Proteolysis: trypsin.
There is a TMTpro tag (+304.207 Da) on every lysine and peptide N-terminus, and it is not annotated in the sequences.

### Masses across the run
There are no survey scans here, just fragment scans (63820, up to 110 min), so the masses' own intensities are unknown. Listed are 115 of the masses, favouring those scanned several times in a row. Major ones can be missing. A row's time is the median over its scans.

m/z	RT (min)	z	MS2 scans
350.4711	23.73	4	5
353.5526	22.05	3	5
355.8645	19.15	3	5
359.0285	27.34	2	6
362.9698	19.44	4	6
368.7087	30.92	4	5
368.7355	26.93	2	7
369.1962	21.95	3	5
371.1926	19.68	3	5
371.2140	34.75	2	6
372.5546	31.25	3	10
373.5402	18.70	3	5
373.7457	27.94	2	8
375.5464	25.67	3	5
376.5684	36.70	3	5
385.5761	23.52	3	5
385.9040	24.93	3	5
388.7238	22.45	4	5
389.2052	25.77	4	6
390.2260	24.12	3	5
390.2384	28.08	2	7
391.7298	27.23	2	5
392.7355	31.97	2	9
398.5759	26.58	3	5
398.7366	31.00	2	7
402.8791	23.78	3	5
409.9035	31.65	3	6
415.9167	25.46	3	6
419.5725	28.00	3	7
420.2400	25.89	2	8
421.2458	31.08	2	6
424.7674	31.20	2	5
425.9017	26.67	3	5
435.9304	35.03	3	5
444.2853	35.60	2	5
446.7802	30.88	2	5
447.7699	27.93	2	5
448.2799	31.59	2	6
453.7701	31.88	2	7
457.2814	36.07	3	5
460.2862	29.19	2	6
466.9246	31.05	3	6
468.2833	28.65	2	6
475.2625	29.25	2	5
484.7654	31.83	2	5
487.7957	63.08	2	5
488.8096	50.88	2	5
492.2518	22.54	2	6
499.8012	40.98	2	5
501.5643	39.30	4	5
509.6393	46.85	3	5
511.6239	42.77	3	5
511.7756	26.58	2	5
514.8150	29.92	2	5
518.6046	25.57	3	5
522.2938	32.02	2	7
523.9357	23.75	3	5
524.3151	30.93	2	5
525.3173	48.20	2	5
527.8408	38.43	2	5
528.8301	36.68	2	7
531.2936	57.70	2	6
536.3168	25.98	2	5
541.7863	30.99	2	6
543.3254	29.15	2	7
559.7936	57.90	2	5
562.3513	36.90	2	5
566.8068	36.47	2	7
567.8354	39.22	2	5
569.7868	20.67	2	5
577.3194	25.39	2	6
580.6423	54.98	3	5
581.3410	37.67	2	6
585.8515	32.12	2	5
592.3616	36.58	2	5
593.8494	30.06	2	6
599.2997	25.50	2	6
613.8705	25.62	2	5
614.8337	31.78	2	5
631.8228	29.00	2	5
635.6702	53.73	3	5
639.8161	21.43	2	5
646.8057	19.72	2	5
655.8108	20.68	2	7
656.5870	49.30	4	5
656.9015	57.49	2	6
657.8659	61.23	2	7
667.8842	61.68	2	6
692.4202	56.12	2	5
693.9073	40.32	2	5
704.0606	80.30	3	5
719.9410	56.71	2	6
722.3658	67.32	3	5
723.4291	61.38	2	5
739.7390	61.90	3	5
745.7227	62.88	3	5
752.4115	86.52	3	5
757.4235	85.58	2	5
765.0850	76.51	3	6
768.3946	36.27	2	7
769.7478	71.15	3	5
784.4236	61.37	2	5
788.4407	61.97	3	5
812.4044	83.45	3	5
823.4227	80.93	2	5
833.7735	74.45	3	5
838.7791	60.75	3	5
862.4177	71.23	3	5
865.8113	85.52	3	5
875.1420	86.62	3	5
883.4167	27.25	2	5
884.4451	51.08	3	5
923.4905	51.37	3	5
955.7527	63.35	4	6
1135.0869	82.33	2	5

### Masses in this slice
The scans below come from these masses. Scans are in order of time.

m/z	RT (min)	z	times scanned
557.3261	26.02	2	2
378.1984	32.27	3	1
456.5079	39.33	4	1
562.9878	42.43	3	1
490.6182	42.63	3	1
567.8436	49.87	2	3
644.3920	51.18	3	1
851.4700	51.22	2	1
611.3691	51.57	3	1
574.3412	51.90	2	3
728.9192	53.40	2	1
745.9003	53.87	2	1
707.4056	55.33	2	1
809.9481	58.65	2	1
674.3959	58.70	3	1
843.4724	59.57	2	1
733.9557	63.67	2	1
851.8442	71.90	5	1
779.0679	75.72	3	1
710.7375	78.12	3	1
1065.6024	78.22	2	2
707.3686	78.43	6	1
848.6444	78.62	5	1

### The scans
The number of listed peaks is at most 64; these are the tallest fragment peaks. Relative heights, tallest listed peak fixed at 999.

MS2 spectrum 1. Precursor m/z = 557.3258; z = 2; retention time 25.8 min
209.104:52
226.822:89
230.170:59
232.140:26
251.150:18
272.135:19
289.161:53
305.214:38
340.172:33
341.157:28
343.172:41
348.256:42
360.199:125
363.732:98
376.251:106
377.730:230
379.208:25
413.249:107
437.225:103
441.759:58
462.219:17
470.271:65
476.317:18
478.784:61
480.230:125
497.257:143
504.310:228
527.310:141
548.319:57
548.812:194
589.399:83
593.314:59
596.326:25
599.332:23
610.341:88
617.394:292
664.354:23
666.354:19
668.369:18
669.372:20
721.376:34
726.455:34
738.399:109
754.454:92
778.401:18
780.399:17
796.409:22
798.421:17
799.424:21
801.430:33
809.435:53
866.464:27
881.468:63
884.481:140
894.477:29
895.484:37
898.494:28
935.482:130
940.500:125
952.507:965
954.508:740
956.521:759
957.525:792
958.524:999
Interpretation: AQIHAGGR [0.99]
Peak assignments:
- 232.14: y2
- 272.14: y3-NH3
- 289.16: y3
- 305.21: whole tag
- 343.17: y4-NH3
- 348.26: a1
- 360.20: y4
- 376.25: b1
- 377.73: b4++
- 379.21: internal QIH
- 413.25: b5++
- 441.76: b6++
- 470.27: b7++
- 476.32: a2
- 480.23: y5-NH3
- 497.26: y5
- 504.31: b2
- 548.32: precursor-H2O++
- 548.81: precursor-NH3++
- 589.40: a3
- 593.31: y6-NH3
- 610.34: y6
- 617.39: b3
- 721.38: y7-NH3
- 726.46: a4
- 738.40: y7
- 754.45: b4

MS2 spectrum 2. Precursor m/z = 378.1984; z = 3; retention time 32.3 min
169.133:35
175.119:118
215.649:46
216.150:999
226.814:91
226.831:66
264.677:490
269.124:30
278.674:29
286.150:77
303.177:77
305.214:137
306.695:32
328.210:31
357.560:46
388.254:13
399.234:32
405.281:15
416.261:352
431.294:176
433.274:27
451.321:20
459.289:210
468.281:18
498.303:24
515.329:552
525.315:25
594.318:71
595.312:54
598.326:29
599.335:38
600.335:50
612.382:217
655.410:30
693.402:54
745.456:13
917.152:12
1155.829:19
Interpretation: unknown

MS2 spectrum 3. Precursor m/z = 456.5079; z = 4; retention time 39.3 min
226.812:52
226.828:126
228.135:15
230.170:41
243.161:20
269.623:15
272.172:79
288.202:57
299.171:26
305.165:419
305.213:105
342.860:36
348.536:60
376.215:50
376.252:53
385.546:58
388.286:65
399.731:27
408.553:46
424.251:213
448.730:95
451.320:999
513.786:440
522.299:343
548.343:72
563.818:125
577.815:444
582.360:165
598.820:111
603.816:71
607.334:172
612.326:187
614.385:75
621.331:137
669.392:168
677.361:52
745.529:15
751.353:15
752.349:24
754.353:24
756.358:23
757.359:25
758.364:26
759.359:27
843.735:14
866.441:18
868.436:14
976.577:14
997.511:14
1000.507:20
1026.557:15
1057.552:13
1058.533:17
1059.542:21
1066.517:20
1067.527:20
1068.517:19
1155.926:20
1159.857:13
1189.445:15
Interpretation: AHREDLQSMK [0.98]
Peak assignments:
- 305.17: b5+++
- 305.21: whole tag
- 342.86: b6+++
- 376.25: b1
- 385.55: b7+++
- 399.73: b4++
- 448.73: b5-NH3++
- 451.32: y1
- 513.79: b6++
- 577.82: b7++
- 582.36: y2
- 612.33: b8-H2O++
- 621.33: b8++
- 669.39: y3
- 1026.56: b6

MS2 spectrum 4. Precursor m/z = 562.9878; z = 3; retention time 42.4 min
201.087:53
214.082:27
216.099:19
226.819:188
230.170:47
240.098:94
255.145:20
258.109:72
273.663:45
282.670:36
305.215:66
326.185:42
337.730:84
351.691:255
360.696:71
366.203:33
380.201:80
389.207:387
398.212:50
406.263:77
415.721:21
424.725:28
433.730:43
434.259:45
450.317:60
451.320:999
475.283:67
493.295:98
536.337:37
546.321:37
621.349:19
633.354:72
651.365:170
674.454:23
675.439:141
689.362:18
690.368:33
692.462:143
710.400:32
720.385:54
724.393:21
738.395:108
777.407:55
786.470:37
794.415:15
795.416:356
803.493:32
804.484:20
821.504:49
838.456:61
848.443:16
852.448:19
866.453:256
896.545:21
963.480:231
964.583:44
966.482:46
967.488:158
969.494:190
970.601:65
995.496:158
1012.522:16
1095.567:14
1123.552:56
Interpretation: TSASSGAEQIK [0.99]
Peak assignments:
- 201.09: internal AE
- 216.10: internal SGA
- 240.10: internal EQ-H2O
- 258.11: internal EQ
- 305.22: whole tag
- 406.26: b1
- 451.32: y1
- 475.28: y6++
- 493.30: b2
- 536.34: a3
- 546.32: b3-H2O
- 633.35: b4-H2O
- 651.37: b4
- 674.45: y3-H2O
- 675.44: y3-NH3
- 692.46: y3
- 710.40: a5
- 720.39: b5-H2O
- 738.40: b5
- 777.41: b6-H2O
- 795.42: b6
- 803.49: y4-H2O
- 804.48: y4-NH3
- 821.50: y4
- 838.46: a7
- 848.44: b7-H2O
- 866.45: b7
- 995.50: b8
- 1095.57: a9
- 1123.55: b9

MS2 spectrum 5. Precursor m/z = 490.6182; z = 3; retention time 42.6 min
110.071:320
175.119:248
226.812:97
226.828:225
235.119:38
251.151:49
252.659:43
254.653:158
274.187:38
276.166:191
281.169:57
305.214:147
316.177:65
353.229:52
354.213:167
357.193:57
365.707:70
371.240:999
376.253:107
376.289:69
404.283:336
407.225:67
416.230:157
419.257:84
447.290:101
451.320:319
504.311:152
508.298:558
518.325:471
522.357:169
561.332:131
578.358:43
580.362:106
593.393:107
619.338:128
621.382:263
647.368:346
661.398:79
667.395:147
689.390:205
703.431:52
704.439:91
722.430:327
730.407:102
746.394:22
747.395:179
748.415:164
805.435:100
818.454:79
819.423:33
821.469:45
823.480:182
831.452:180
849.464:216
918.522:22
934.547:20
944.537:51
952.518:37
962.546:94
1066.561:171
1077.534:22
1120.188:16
Interpretation: VNETTLHPVR [0.99]
Peak assignments:
- 110.07: imm(H)
- 175.12: y1
- 235.12: internal HP
- 251.15: internal LH
- 254.65: y4++
- 274.19: y2
- 305.21: whole tag
- 353.23: y3-H2O
- 354.21: y3-NH3
- 371.24: y3
- 376.29: a1
- 404.28: b1
- 508.30: y4
- 518.33: b2
- 621.38: y5
- 647.37: b3
- 722.43: y6
- 730.41: b4-H2O
- 748.42: b4
- 821.47: a5
- 823.48: y7
- 831.45: b5-H2O
- 849.46: b5
- 934.55: a6
- 944.54: b6-H2O
- 952.52: y8
- 962.55: b6
- 1066.56: y9

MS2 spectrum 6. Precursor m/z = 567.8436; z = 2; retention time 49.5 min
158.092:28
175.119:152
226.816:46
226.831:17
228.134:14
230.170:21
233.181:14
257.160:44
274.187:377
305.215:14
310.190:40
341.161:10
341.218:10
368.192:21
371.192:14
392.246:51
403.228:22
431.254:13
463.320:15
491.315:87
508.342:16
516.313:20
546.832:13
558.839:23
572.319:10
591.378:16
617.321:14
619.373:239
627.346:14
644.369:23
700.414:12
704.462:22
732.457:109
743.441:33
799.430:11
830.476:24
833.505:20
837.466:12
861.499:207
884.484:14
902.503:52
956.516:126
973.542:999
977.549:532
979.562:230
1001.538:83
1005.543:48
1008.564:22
Interpretation: SVQIEVR [0.99]
Peak assignments:
- 158.09: y1-NH3
- 175.12: y1
- 257.16: y2-NH3
- 274.19: y2
- 305.22: whole tag
- 341.22: internal VQI
- 371.19: internal QIE
- 392.25: b1
- 403.23: y3
- 463.32: a2
- 491.32: b2
- 516.31: y4
- 558.84: precursor-H2O++
- 591.38: a3
- 619.37: b3
- 627.35: y5-NH3
- 644.37: y5
- 704.46: a4
- 732.46: b4
- 743.44: y6
- 833.51: a5
- 861.50: b5

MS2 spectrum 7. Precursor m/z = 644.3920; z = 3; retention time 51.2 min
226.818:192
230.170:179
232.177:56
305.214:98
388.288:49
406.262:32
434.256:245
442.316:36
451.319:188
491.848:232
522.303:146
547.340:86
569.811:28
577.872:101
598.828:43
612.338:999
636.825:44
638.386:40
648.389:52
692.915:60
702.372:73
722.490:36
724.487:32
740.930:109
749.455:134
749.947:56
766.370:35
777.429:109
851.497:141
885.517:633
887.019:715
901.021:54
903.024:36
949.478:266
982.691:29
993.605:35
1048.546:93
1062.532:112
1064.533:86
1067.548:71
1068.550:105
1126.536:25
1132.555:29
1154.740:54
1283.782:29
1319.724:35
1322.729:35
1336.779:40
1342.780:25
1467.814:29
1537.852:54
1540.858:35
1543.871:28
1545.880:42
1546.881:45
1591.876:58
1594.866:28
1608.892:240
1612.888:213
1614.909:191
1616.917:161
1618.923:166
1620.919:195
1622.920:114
Interpretation: ELTEGDVKK [0.99]
Peak assignments:
- 305.21: whole tag
- 406.26: a1
- 434.26: b1
- 442.32: y2++
- 451.32: y1
- 491.85: y3++
- 547.34: b2
- 577.87: y5++
- 638.39: precursor-H2O+++
- 648.39: b3
- 692.92: y7++
- 740.93: b8++
- 749.46: y8++
- 777.43: b4
- 949.48: b6
- 982.69: y3
- 1048.55: b7
- 1154.74: y5
- 1283.78: y6

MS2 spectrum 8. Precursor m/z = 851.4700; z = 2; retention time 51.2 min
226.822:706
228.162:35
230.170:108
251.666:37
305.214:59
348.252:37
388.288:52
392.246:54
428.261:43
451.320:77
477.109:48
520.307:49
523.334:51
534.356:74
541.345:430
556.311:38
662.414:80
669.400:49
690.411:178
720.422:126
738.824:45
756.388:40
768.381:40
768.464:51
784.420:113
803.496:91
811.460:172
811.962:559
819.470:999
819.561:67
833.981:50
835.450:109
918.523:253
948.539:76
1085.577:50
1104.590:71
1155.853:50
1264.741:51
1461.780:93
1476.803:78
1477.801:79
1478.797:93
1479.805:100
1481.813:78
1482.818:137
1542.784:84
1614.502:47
Interpretation: SQGLIDGEM[Oxidation]K [0.90]
Peak assignments:
- 305.21: whole tag
- 392.25: b1
- 451.32: y1
- 520.31: b2
- 534.36: y2-CH4SO
- 662.41: a4
- 690.41: b4
- 720.42: y4-CH4SO
- 784.42: y4
- 803.50: b5
- 819.47: precursor-CH4SO++
- 835.45: y5-CH4SO
- 918.52: b6
- 948.54: y6-CH4SO
- 1104.59: b8

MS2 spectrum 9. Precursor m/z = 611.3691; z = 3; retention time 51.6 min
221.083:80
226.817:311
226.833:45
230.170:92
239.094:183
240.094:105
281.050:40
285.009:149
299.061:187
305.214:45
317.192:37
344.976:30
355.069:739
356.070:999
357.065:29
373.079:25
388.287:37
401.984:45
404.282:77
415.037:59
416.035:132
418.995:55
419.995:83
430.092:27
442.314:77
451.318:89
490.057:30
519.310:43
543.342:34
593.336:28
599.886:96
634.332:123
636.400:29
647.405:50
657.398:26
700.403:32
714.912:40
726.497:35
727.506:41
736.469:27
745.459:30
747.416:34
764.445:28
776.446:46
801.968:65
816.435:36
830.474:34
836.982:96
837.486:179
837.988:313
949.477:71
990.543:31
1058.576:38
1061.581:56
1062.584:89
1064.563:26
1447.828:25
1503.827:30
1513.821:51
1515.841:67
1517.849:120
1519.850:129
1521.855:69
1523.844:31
Interpretation: VDDISDKK [0.90]
Peak assignments:
- 305.21: whole tag
- 404.28: b1
- 442.31: y2++
- 451.32: y1
- 519.31: b2
- 543.34: y4++
- 599.89: y5++
- 634.33: b3
- 657.40: y6++
- 714.91: y7++
- 747.42: b4
- 816.44: b5-H2O
- 949.48: b6

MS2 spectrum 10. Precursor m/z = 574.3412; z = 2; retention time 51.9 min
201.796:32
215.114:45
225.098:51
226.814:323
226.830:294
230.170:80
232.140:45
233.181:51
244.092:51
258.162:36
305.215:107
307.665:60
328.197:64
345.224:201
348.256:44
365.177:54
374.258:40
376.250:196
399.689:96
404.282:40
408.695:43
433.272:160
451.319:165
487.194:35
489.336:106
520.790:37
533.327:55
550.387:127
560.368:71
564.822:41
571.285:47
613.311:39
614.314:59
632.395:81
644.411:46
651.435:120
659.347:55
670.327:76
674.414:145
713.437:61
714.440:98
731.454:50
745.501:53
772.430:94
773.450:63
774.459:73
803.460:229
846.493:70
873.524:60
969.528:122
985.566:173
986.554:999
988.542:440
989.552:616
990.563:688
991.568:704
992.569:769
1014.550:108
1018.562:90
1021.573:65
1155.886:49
Interpretation: ALANELGR [0.90]
Peak assignments:
- 215.11: y2-NH3
- 232.14: y2
- 305.22: whole tag
- 328.20: y3-NH3
- 345.22: y3
- 348.26: a1
- 376.25: b1
- 489.34: b2
- 560.37: b3
- 571.29: y5-NH3
- 659.35: y6
- 674.41: b4
- 772.43: y7
- 803.46: b5

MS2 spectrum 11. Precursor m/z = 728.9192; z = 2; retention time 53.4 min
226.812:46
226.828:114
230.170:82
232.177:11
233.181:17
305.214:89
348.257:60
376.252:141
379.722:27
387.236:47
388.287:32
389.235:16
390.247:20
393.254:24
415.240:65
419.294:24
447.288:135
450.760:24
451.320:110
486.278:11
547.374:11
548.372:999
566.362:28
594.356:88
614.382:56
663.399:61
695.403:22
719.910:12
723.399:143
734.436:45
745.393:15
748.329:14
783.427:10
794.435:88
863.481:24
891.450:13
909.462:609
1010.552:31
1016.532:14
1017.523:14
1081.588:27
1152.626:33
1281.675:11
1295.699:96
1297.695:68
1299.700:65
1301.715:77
Interpretation: AAFEADPK [0.99]
Peak assignments:
- 305.21: whole tag
- 348.26: a1
- 376.25: b1
- 419.29: a2
- 447.29: b2
- 451.32: y1
- 548.37: y2
- 566.36: a3
- 594.36: b3
- 663.40: y3
- 695.40: a4
- 719.91: precursor-H2O++
- 723.40: b4
- 734.44: y4
- 794.44: b5
- 863.48: y5
- 891.45: b6-H2O
- 909.46: b6
- 1010.55: y6
- 1081.59: y7

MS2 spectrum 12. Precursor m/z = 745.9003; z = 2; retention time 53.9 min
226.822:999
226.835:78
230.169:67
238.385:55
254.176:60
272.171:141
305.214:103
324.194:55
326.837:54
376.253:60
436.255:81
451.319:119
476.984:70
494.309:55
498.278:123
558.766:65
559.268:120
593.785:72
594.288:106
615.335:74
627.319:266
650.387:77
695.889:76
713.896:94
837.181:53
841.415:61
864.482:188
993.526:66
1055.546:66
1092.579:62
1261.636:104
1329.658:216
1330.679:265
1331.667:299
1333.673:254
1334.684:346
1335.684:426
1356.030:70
Interpretation: MTIVDEVHSR [0.99]
Peak assignments:
- 305.21: whole tag
- 436.26: b1
- 498.28: y4
- 615.34: b8++
- 627.32: y5
- 650.39: b3
- 841.42: y7
- 864.48: b5
- 993.53: b6
- 1055.55: y9

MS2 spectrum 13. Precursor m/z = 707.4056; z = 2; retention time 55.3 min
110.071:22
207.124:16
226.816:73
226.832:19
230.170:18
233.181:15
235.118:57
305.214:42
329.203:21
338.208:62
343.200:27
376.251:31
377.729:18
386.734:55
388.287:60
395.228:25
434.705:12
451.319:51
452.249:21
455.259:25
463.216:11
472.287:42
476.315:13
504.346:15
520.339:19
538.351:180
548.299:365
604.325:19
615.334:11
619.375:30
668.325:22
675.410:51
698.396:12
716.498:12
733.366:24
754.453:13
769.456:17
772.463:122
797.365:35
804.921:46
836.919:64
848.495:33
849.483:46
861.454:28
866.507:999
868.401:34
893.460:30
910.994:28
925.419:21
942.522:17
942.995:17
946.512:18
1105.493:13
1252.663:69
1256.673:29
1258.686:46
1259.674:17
Interpretation: AGDPPSIPLSR [0.90]
Peak assignments:
- 305.21: whole tag
- 376.25: b1
- 395.23: internal PPSI
- 455.26: y4-NH3
- 472.29: y4
- 548.30: b3
- 698.40: precursor-H2O++
- 769.46: y7
- 848.50: y8-H2O
- 849.48: y8-NH3
- 866.51: y8
- 942.52: b7

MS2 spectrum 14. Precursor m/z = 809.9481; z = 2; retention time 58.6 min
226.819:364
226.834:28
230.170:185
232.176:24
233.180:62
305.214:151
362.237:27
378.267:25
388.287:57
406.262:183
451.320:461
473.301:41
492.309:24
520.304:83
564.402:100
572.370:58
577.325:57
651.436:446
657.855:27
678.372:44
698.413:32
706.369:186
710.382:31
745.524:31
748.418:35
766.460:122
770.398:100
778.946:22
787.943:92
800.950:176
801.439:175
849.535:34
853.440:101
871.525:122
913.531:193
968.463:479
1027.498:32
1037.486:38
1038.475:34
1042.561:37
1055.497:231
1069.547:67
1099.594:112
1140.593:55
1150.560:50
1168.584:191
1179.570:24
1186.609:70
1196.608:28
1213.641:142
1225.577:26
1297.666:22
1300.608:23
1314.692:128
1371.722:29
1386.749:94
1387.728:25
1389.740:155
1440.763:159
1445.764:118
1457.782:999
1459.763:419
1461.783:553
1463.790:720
Interpretation: TNGEFDSLK [0.99]
Peak assignments:
- 305.21: whole tag
- 378.27: a1
- 406.26: b1
- 451.32: y1
- 492.31: a2
- 520.30: b2
- 564.40: y2
- 577.33: b3
- 651.44: y3
- 678.37: a4
- 706.37: b4
- 766.46: y4
- 800.95: precursor-H2O++
- 801.44: precursor-NH3++
- 853.44: b5
- 913.53: y5
- 968.46: b6
- 1027.50: a7
- 1037.49: b7-H2O
- 1038.48: b7-NH3
- 1055.50: b7
- 1099.59: y7
- 1150.56: b8-H2O
- 1168.58: b8
- 1196.61: y8-NH3
- 1213.64: y8

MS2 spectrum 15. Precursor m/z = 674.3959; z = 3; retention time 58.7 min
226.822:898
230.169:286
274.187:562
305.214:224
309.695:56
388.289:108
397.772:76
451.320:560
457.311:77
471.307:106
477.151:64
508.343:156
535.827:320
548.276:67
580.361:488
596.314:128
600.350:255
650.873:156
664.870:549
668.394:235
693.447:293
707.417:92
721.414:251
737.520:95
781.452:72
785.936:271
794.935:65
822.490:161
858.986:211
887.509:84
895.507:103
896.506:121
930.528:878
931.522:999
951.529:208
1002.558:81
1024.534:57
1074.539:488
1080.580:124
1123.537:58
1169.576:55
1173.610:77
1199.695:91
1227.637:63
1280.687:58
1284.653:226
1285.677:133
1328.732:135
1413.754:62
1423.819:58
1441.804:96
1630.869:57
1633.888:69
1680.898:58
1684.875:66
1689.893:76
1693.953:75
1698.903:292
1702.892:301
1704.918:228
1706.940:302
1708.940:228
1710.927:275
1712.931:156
Interpretation: KGFEEEIEK [0.99]
Peak assignments:
- 305.21: whole tag
- 397.77: b2++
- 451.32: y1
- 471.31: b3++
- 535.83: b4++
- 580.36: y2
- 600.35: b5++
- 664.87: b6++
- 668.39: precursor-H2O+++
- 693.45: y3
- 721.41: b7++
- 737.52: b1
- 785.94: b8++
- 822.49: y4
- 951.53: y5
- 1080.58: y6
- 1199.70: b5
- 1227.64: y7
- 1284.65: y8
- 1328.73: b6
- 1423.82: b7-H2O
- 1441.80: b7

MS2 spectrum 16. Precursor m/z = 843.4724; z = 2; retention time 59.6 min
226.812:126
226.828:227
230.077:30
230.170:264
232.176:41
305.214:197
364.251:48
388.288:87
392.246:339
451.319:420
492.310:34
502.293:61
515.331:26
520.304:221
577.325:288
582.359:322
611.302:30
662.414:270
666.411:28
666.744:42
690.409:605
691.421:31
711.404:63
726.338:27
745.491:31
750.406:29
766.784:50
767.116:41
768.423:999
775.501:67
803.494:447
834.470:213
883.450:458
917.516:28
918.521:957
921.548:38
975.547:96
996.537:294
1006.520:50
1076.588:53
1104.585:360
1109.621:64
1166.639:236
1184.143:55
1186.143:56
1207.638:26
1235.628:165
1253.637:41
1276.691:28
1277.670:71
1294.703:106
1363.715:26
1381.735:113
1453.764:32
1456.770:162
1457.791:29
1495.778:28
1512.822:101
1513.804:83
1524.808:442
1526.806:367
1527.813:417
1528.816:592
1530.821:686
Relative to scan 8, this peptide measures about 16.00 Da lighter. The peaks in common include that scan's b1, b2, b4, b5, b6, b8 and y1. Shifted by that mass: that scan's y4 to 768.42.
Interpretation: SQGLIDGEMK [0.99]
Peak assignments:
- 305.21: whole tag
- 364.25: a1
- 392.25: b1
- 451.32: y1
- 492.31: a2
- 502.29: b2-H2O
- 520.30: b2
- 577.33: b3
- 582.36: y2
- 662.41: a4
- 690.41: b4
- 711.40: y3
- 750.41: y4-H2O
- 768.42: y4
- 775.50: a5
- 803.49: b5
- 834.47: precursor-H2O++
- 883.45: y5
- 918.52: b6
- 975.55: b7
- 996.54: y6
- 1076.59: a8
- 1104.59: b8
- 1109.62: y7
- 1166.64: y8
- 1207.64: a9
- 1235.63: b9
- 1276.69: y9-H2O
- 1277.67: y9-NH3
- 1294.70: y9

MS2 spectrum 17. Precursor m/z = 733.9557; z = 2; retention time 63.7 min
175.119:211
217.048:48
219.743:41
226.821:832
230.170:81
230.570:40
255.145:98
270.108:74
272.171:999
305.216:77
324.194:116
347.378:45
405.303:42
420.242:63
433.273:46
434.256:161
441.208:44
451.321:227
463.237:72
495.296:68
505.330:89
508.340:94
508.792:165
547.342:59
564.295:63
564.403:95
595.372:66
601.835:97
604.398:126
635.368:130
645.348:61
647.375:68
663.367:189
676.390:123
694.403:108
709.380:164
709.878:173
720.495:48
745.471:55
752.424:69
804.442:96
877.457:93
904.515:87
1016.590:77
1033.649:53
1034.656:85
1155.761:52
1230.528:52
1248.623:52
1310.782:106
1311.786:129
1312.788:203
Interpretation: EIEAGVLK [0.90]
Peak assignments:
- 305.22: whole tag
- 434.26: b1
- 451.32: y1
- 547.34: b2
- 564.40: y2
- 676.39: b3
- 720.50: y4
- 804.44: b5
- 1016.59: b7
- 1033.65: y7

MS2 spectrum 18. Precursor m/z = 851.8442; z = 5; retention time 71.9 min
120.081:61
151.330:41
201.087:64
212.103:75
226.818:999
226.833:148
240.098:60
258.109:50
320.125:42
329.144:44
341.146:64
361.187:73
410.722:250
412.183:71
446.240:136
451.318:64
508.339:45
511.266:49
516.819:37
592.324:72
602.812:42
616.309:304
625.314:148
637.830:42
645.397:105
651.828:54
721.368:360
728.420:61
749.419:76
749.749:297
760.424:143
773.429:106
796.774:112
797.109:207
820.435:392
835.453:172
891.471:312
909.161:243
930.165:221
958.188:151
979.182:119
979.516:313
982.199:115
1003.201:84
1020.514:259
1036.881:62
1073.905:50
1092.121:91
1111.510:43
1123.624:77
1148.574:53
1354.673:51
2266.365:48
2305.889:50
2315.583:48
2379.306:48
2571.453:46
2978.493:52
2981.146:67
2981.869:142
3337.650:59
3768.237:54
Interpretation: TADEVAEQTAFGDLDAAPVTRPPVVTVM[Oxidation]GHVDHGK [0.90]
Peak assignments:
- 120.08: imm(F)
- 258.11: internal DAA
- 320.13: internal FGD
- 329.14: internal AEQ
- 451.32: y1
- 508.34: y2
- 592.32: b3
- 645.40: y3
- 721.37: b4
- 749.42: y18+++
- 760.42: y4
- 796.77: y20+++
- 797.11: y20+++ iso1
- 820.44: b5
- 891.47: b6
- 930.17: y24+++
- 979.18: y25+++
- 979.52: y25+++ iso1
- 1020.51: b7
- 1123.62: y18++
- 1148.57: b8

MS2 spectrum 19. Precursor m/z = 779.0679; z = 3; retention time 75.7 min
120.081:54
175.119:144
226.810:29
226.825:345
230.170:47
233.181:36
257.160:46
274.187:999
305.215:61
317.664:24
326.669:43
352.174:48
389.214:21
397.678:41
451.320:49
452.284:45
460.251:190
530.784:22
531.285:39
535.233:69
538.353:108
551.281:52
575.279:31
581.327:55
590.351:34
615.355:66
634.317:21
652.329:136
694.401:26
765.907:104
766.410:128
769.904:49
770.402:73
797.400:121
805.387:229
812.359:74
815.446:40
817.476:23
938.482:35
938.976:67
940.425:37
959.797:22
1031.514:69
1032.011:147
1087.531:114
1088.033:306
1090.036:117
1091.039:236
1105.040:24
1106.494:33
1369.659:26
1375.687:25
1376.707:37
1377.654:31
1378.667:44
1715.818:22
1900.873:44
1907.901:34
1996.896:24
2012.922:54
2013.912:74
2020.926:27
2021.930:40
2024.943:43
Interpretation: FETDKWDVMDADVR [0.99]
Peak assignments:
- 120.08: imm(F)
- 175.12: y1
- 257.16: y2-NH3
- 274.19: y2
- 305.22: whole tag
- 389.21: y3
- 452.28: b1
- 460.25: y4
- 575.28: y5
- 581.33: b2
- 615.36: b5++
- 765.91: b7++
- 766.41: b7++ iso1
- 769.90: y10++
- 770.40: y10++ iso1
- 797.40: b4
- 805.39: y7
- 815.45: b8++
- 938.48: b10++
- 938.98: b10++ iso1
- 1031.51: b12++
- 1032.01: b12++ iso1
- 1106.49: y9

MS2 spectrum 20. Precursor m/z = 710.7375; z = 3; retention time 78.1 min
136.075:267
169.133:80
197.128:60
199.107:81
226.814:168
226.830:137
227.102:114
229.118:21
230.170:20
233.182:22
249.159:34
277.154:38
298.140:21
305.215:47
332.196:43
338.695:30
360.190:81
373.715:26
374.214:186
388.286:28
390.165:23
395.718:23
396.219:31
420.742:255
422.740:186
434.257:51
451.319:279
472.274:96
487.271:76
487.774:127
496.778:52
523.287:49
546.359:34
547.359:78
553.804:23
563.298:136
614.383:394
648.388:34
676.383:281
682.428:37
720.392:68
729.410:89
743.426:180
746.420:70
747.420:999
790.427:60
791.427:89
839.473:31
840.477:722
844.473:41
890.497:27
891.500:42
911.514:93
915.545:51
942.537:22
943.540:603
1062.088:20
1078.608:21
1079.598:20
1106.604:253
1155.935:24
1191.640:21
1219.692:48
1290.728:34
Interpretation: EEIAPVYLAPEYK [0.99]
Peak assignments:
- 136.08: imm(Y)
- 169.13: internal PV-CO
- 197.13: internal PV
- 199.11: internal PE-CO
- 227.10: internal PE
- 249.16: internal YL-CO
- 277.15: internal YL
- 298.14: internal APE
- 305.22: whole tag
- 360.19: internal PVY
- 390.17: internal PEY
- 420.74: y4++
- 434.26: b1
- 451.32: y1
- 563.30: b2
- 614.38: y2
- 648.39: a3
- 676.38: b3
- 729.41: b4-H2O
- 743.43: y3
- 747.42: b4
- 840.48: y4
- 844.47: b5
- 911.51: y5
- 915.55: a6
- 943.54: b6
- 1078.61: a7
- 1106.60: b7
- 1219.69: b8
- 1290.73: b9

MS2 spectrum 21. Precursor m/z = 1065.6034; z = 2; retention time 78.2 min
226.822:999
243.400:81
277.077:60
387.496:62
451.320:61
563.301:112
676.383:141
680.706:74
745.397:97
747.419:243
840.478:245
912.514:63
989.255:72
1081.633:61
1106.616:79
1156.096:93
Same neutral mass as scan 20, in a different charge state and at about the same time. The peaks in common include scan 20's b2, b3, b4, b7, y1 and y4.
Interpretation: EEIAPVYLAPEYK [0.99]
Peak assignments:
- 451.32: y1
- 563.30: b2
- 676.38: b3
- 747.42: b4
- 840.48: y4
- 1106.62: b7

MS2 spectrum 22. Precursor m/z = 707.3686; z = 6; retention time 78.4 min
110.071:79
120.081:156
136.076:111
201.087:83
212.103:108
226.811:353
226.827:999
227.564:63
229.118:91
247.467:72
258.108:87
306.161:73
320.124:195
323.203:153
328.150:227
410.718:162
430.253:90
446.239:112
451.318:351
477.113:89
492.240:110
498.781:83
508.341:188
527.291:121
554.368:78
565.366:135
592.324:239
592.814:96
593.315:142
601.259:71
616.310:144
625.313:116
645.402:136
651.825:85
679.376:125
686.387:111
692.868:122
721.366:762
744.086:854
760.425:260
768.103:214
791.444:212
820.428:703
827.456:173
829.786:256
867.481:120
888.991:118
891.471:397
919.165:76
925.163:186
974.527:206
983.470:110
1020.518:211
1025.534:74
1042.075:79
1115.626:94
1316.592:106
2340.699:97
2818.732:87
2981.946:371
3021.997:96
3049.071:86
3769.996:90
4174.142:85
Against scan 18, this peptide measures about 16.02 Da lighter. The peaks in common include scan 18's b4, b5, b6, b7, y1, y2, y3 and y4. Moved by the same mass, divided by the ion's charge: scan 18's y18++ to 1115.63, y18+++ to 744.09, y20+++ to 791.44.
Interpretation: TADEVAEQTAFGDLDAAPVTRPPVVTVMGHVDHGK [0.90]
Peak assignments:
- 110.07: imm(H)
- 120.08: imm(F)
- 201.09: internal AE
- 229.12: internal EV
- 258.11: internal EQ
- 320.12: internal FGD
- 323.20: y3++
- 430.25: y5++
- 451.32: y1
- 498.78: y6++
- 508.34: y2
- 527.29: y7++
- 592.32: b3
- 592.81: y8++
- 645.40: y3
- 692.87: y10++
- 721.37: b4
- 744.09: y18+++
- 760.43: y4
- 791.44: y20+++
- 820.43: b5
- 829.79: y21+++
- 867.48: y22+++
- 888.99: y14++
- 891.47: b6
- 1020.52: b7
- 1115.63: y18++

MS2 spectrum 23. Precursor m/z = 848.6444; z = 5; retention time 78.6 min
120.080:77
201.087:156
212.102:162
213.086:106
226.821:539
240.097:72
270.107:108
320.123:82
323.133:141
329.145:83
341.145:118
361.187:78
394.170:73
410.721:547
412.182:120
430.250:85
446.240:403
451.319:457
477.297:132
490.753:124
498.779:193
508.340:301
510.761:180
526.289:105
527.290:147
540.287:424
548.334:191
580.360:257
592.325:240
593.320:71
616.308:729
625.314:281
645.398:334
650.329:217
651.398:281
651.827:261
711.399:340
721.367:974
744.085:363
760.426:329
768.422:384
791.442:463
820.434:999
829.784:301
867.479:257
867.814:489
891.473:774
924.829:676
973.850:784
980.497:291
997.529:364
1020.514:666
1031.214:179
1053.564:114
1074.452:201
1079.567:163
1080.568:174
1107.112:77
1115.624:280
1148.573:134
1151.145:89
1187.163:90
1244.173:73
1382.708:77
The same neutral mass as scan 22, in a different charge state and at about the same time. The peaks in common include that scan's y5++, y6++, y7++, y18++, y18+++, y20+++, y21+++ and y22+++.
Interpretation: TADEVAEQTAFGDLDAAPVTRPPVVTVMGHVDHGK [0.99]
Peak assignments:
- 120.08: imm(F)
- 201.09: internal AE
- 320.12: internal FGD
- 329.15: internal AEQ
- 430.25: y5++
- 451.32: y1
- 477.30: b2
- 498.78: y6++
- 508.34: y2
- 527.29: y7++
- 592.33: b3
- 645.40: y3
- 721.37: b4
- 744.09: y18+++
- 760.43: y4
- 791.44: y20+++
- 820.43: b5
- 829.78: y21+++
- 867.48: y22+++
- 867.81: y22+++ iso1
- 891.47: b6
- 924.83: y24+++
- 973.85: y25+++
- 997.53: y26+++
- 1020.51: b7
- 1031.21: y27+++
- 1053.56: y7
- 1107.11: y18-NH3++
- 1115.62: y18++
- 1148.57: b8
- 1151.15: y19++
- 1244.17: y21++

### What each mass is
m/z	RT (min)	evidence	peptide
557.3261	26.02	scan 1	AQIHAGGR
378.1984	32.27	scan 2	not assigned
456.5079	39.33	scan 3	AHREDLQSMK
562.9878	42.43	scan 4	TSASSGAEQIK
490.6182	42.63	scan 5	VNETTLHPVR
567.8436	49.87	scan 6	SVQIEVR
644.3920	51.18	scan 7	ELTEGDVKK
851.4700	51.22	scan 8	SQGLIDGEM[Oxidation]K
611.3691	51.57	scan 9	VDDISDKK
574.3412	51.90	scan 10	ALANELGR
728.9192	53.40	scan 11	AAFEADPK
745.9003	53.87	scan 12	MTIVDEVHSR
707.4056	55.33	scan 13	AGDPPSIPLSR
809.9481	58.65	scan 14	TNGEFDSLK
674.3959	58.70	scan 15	KGFEEEIEK
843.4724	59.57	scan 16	SQGLIDGEMK
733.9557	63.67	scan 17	EIEAGVLK
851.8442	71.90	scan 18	TADEVAEQTAFGDLDAAPVTRPPVVTVM[Oxidation]GHVDHGK
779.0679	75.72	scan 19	FETDKWDVMDADVR
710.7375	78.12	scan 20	EEIAPVYLAPEYK
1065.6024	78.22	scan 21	EEIAPVYLAPEYK
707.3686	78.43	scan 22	TADEVAEQTAFGDLDAAPVTRPPVVTVMGHVDHGK
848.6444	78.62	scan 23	TADEVAEQTAFGDLDAAPVTRPPVVTVMGHVDHGK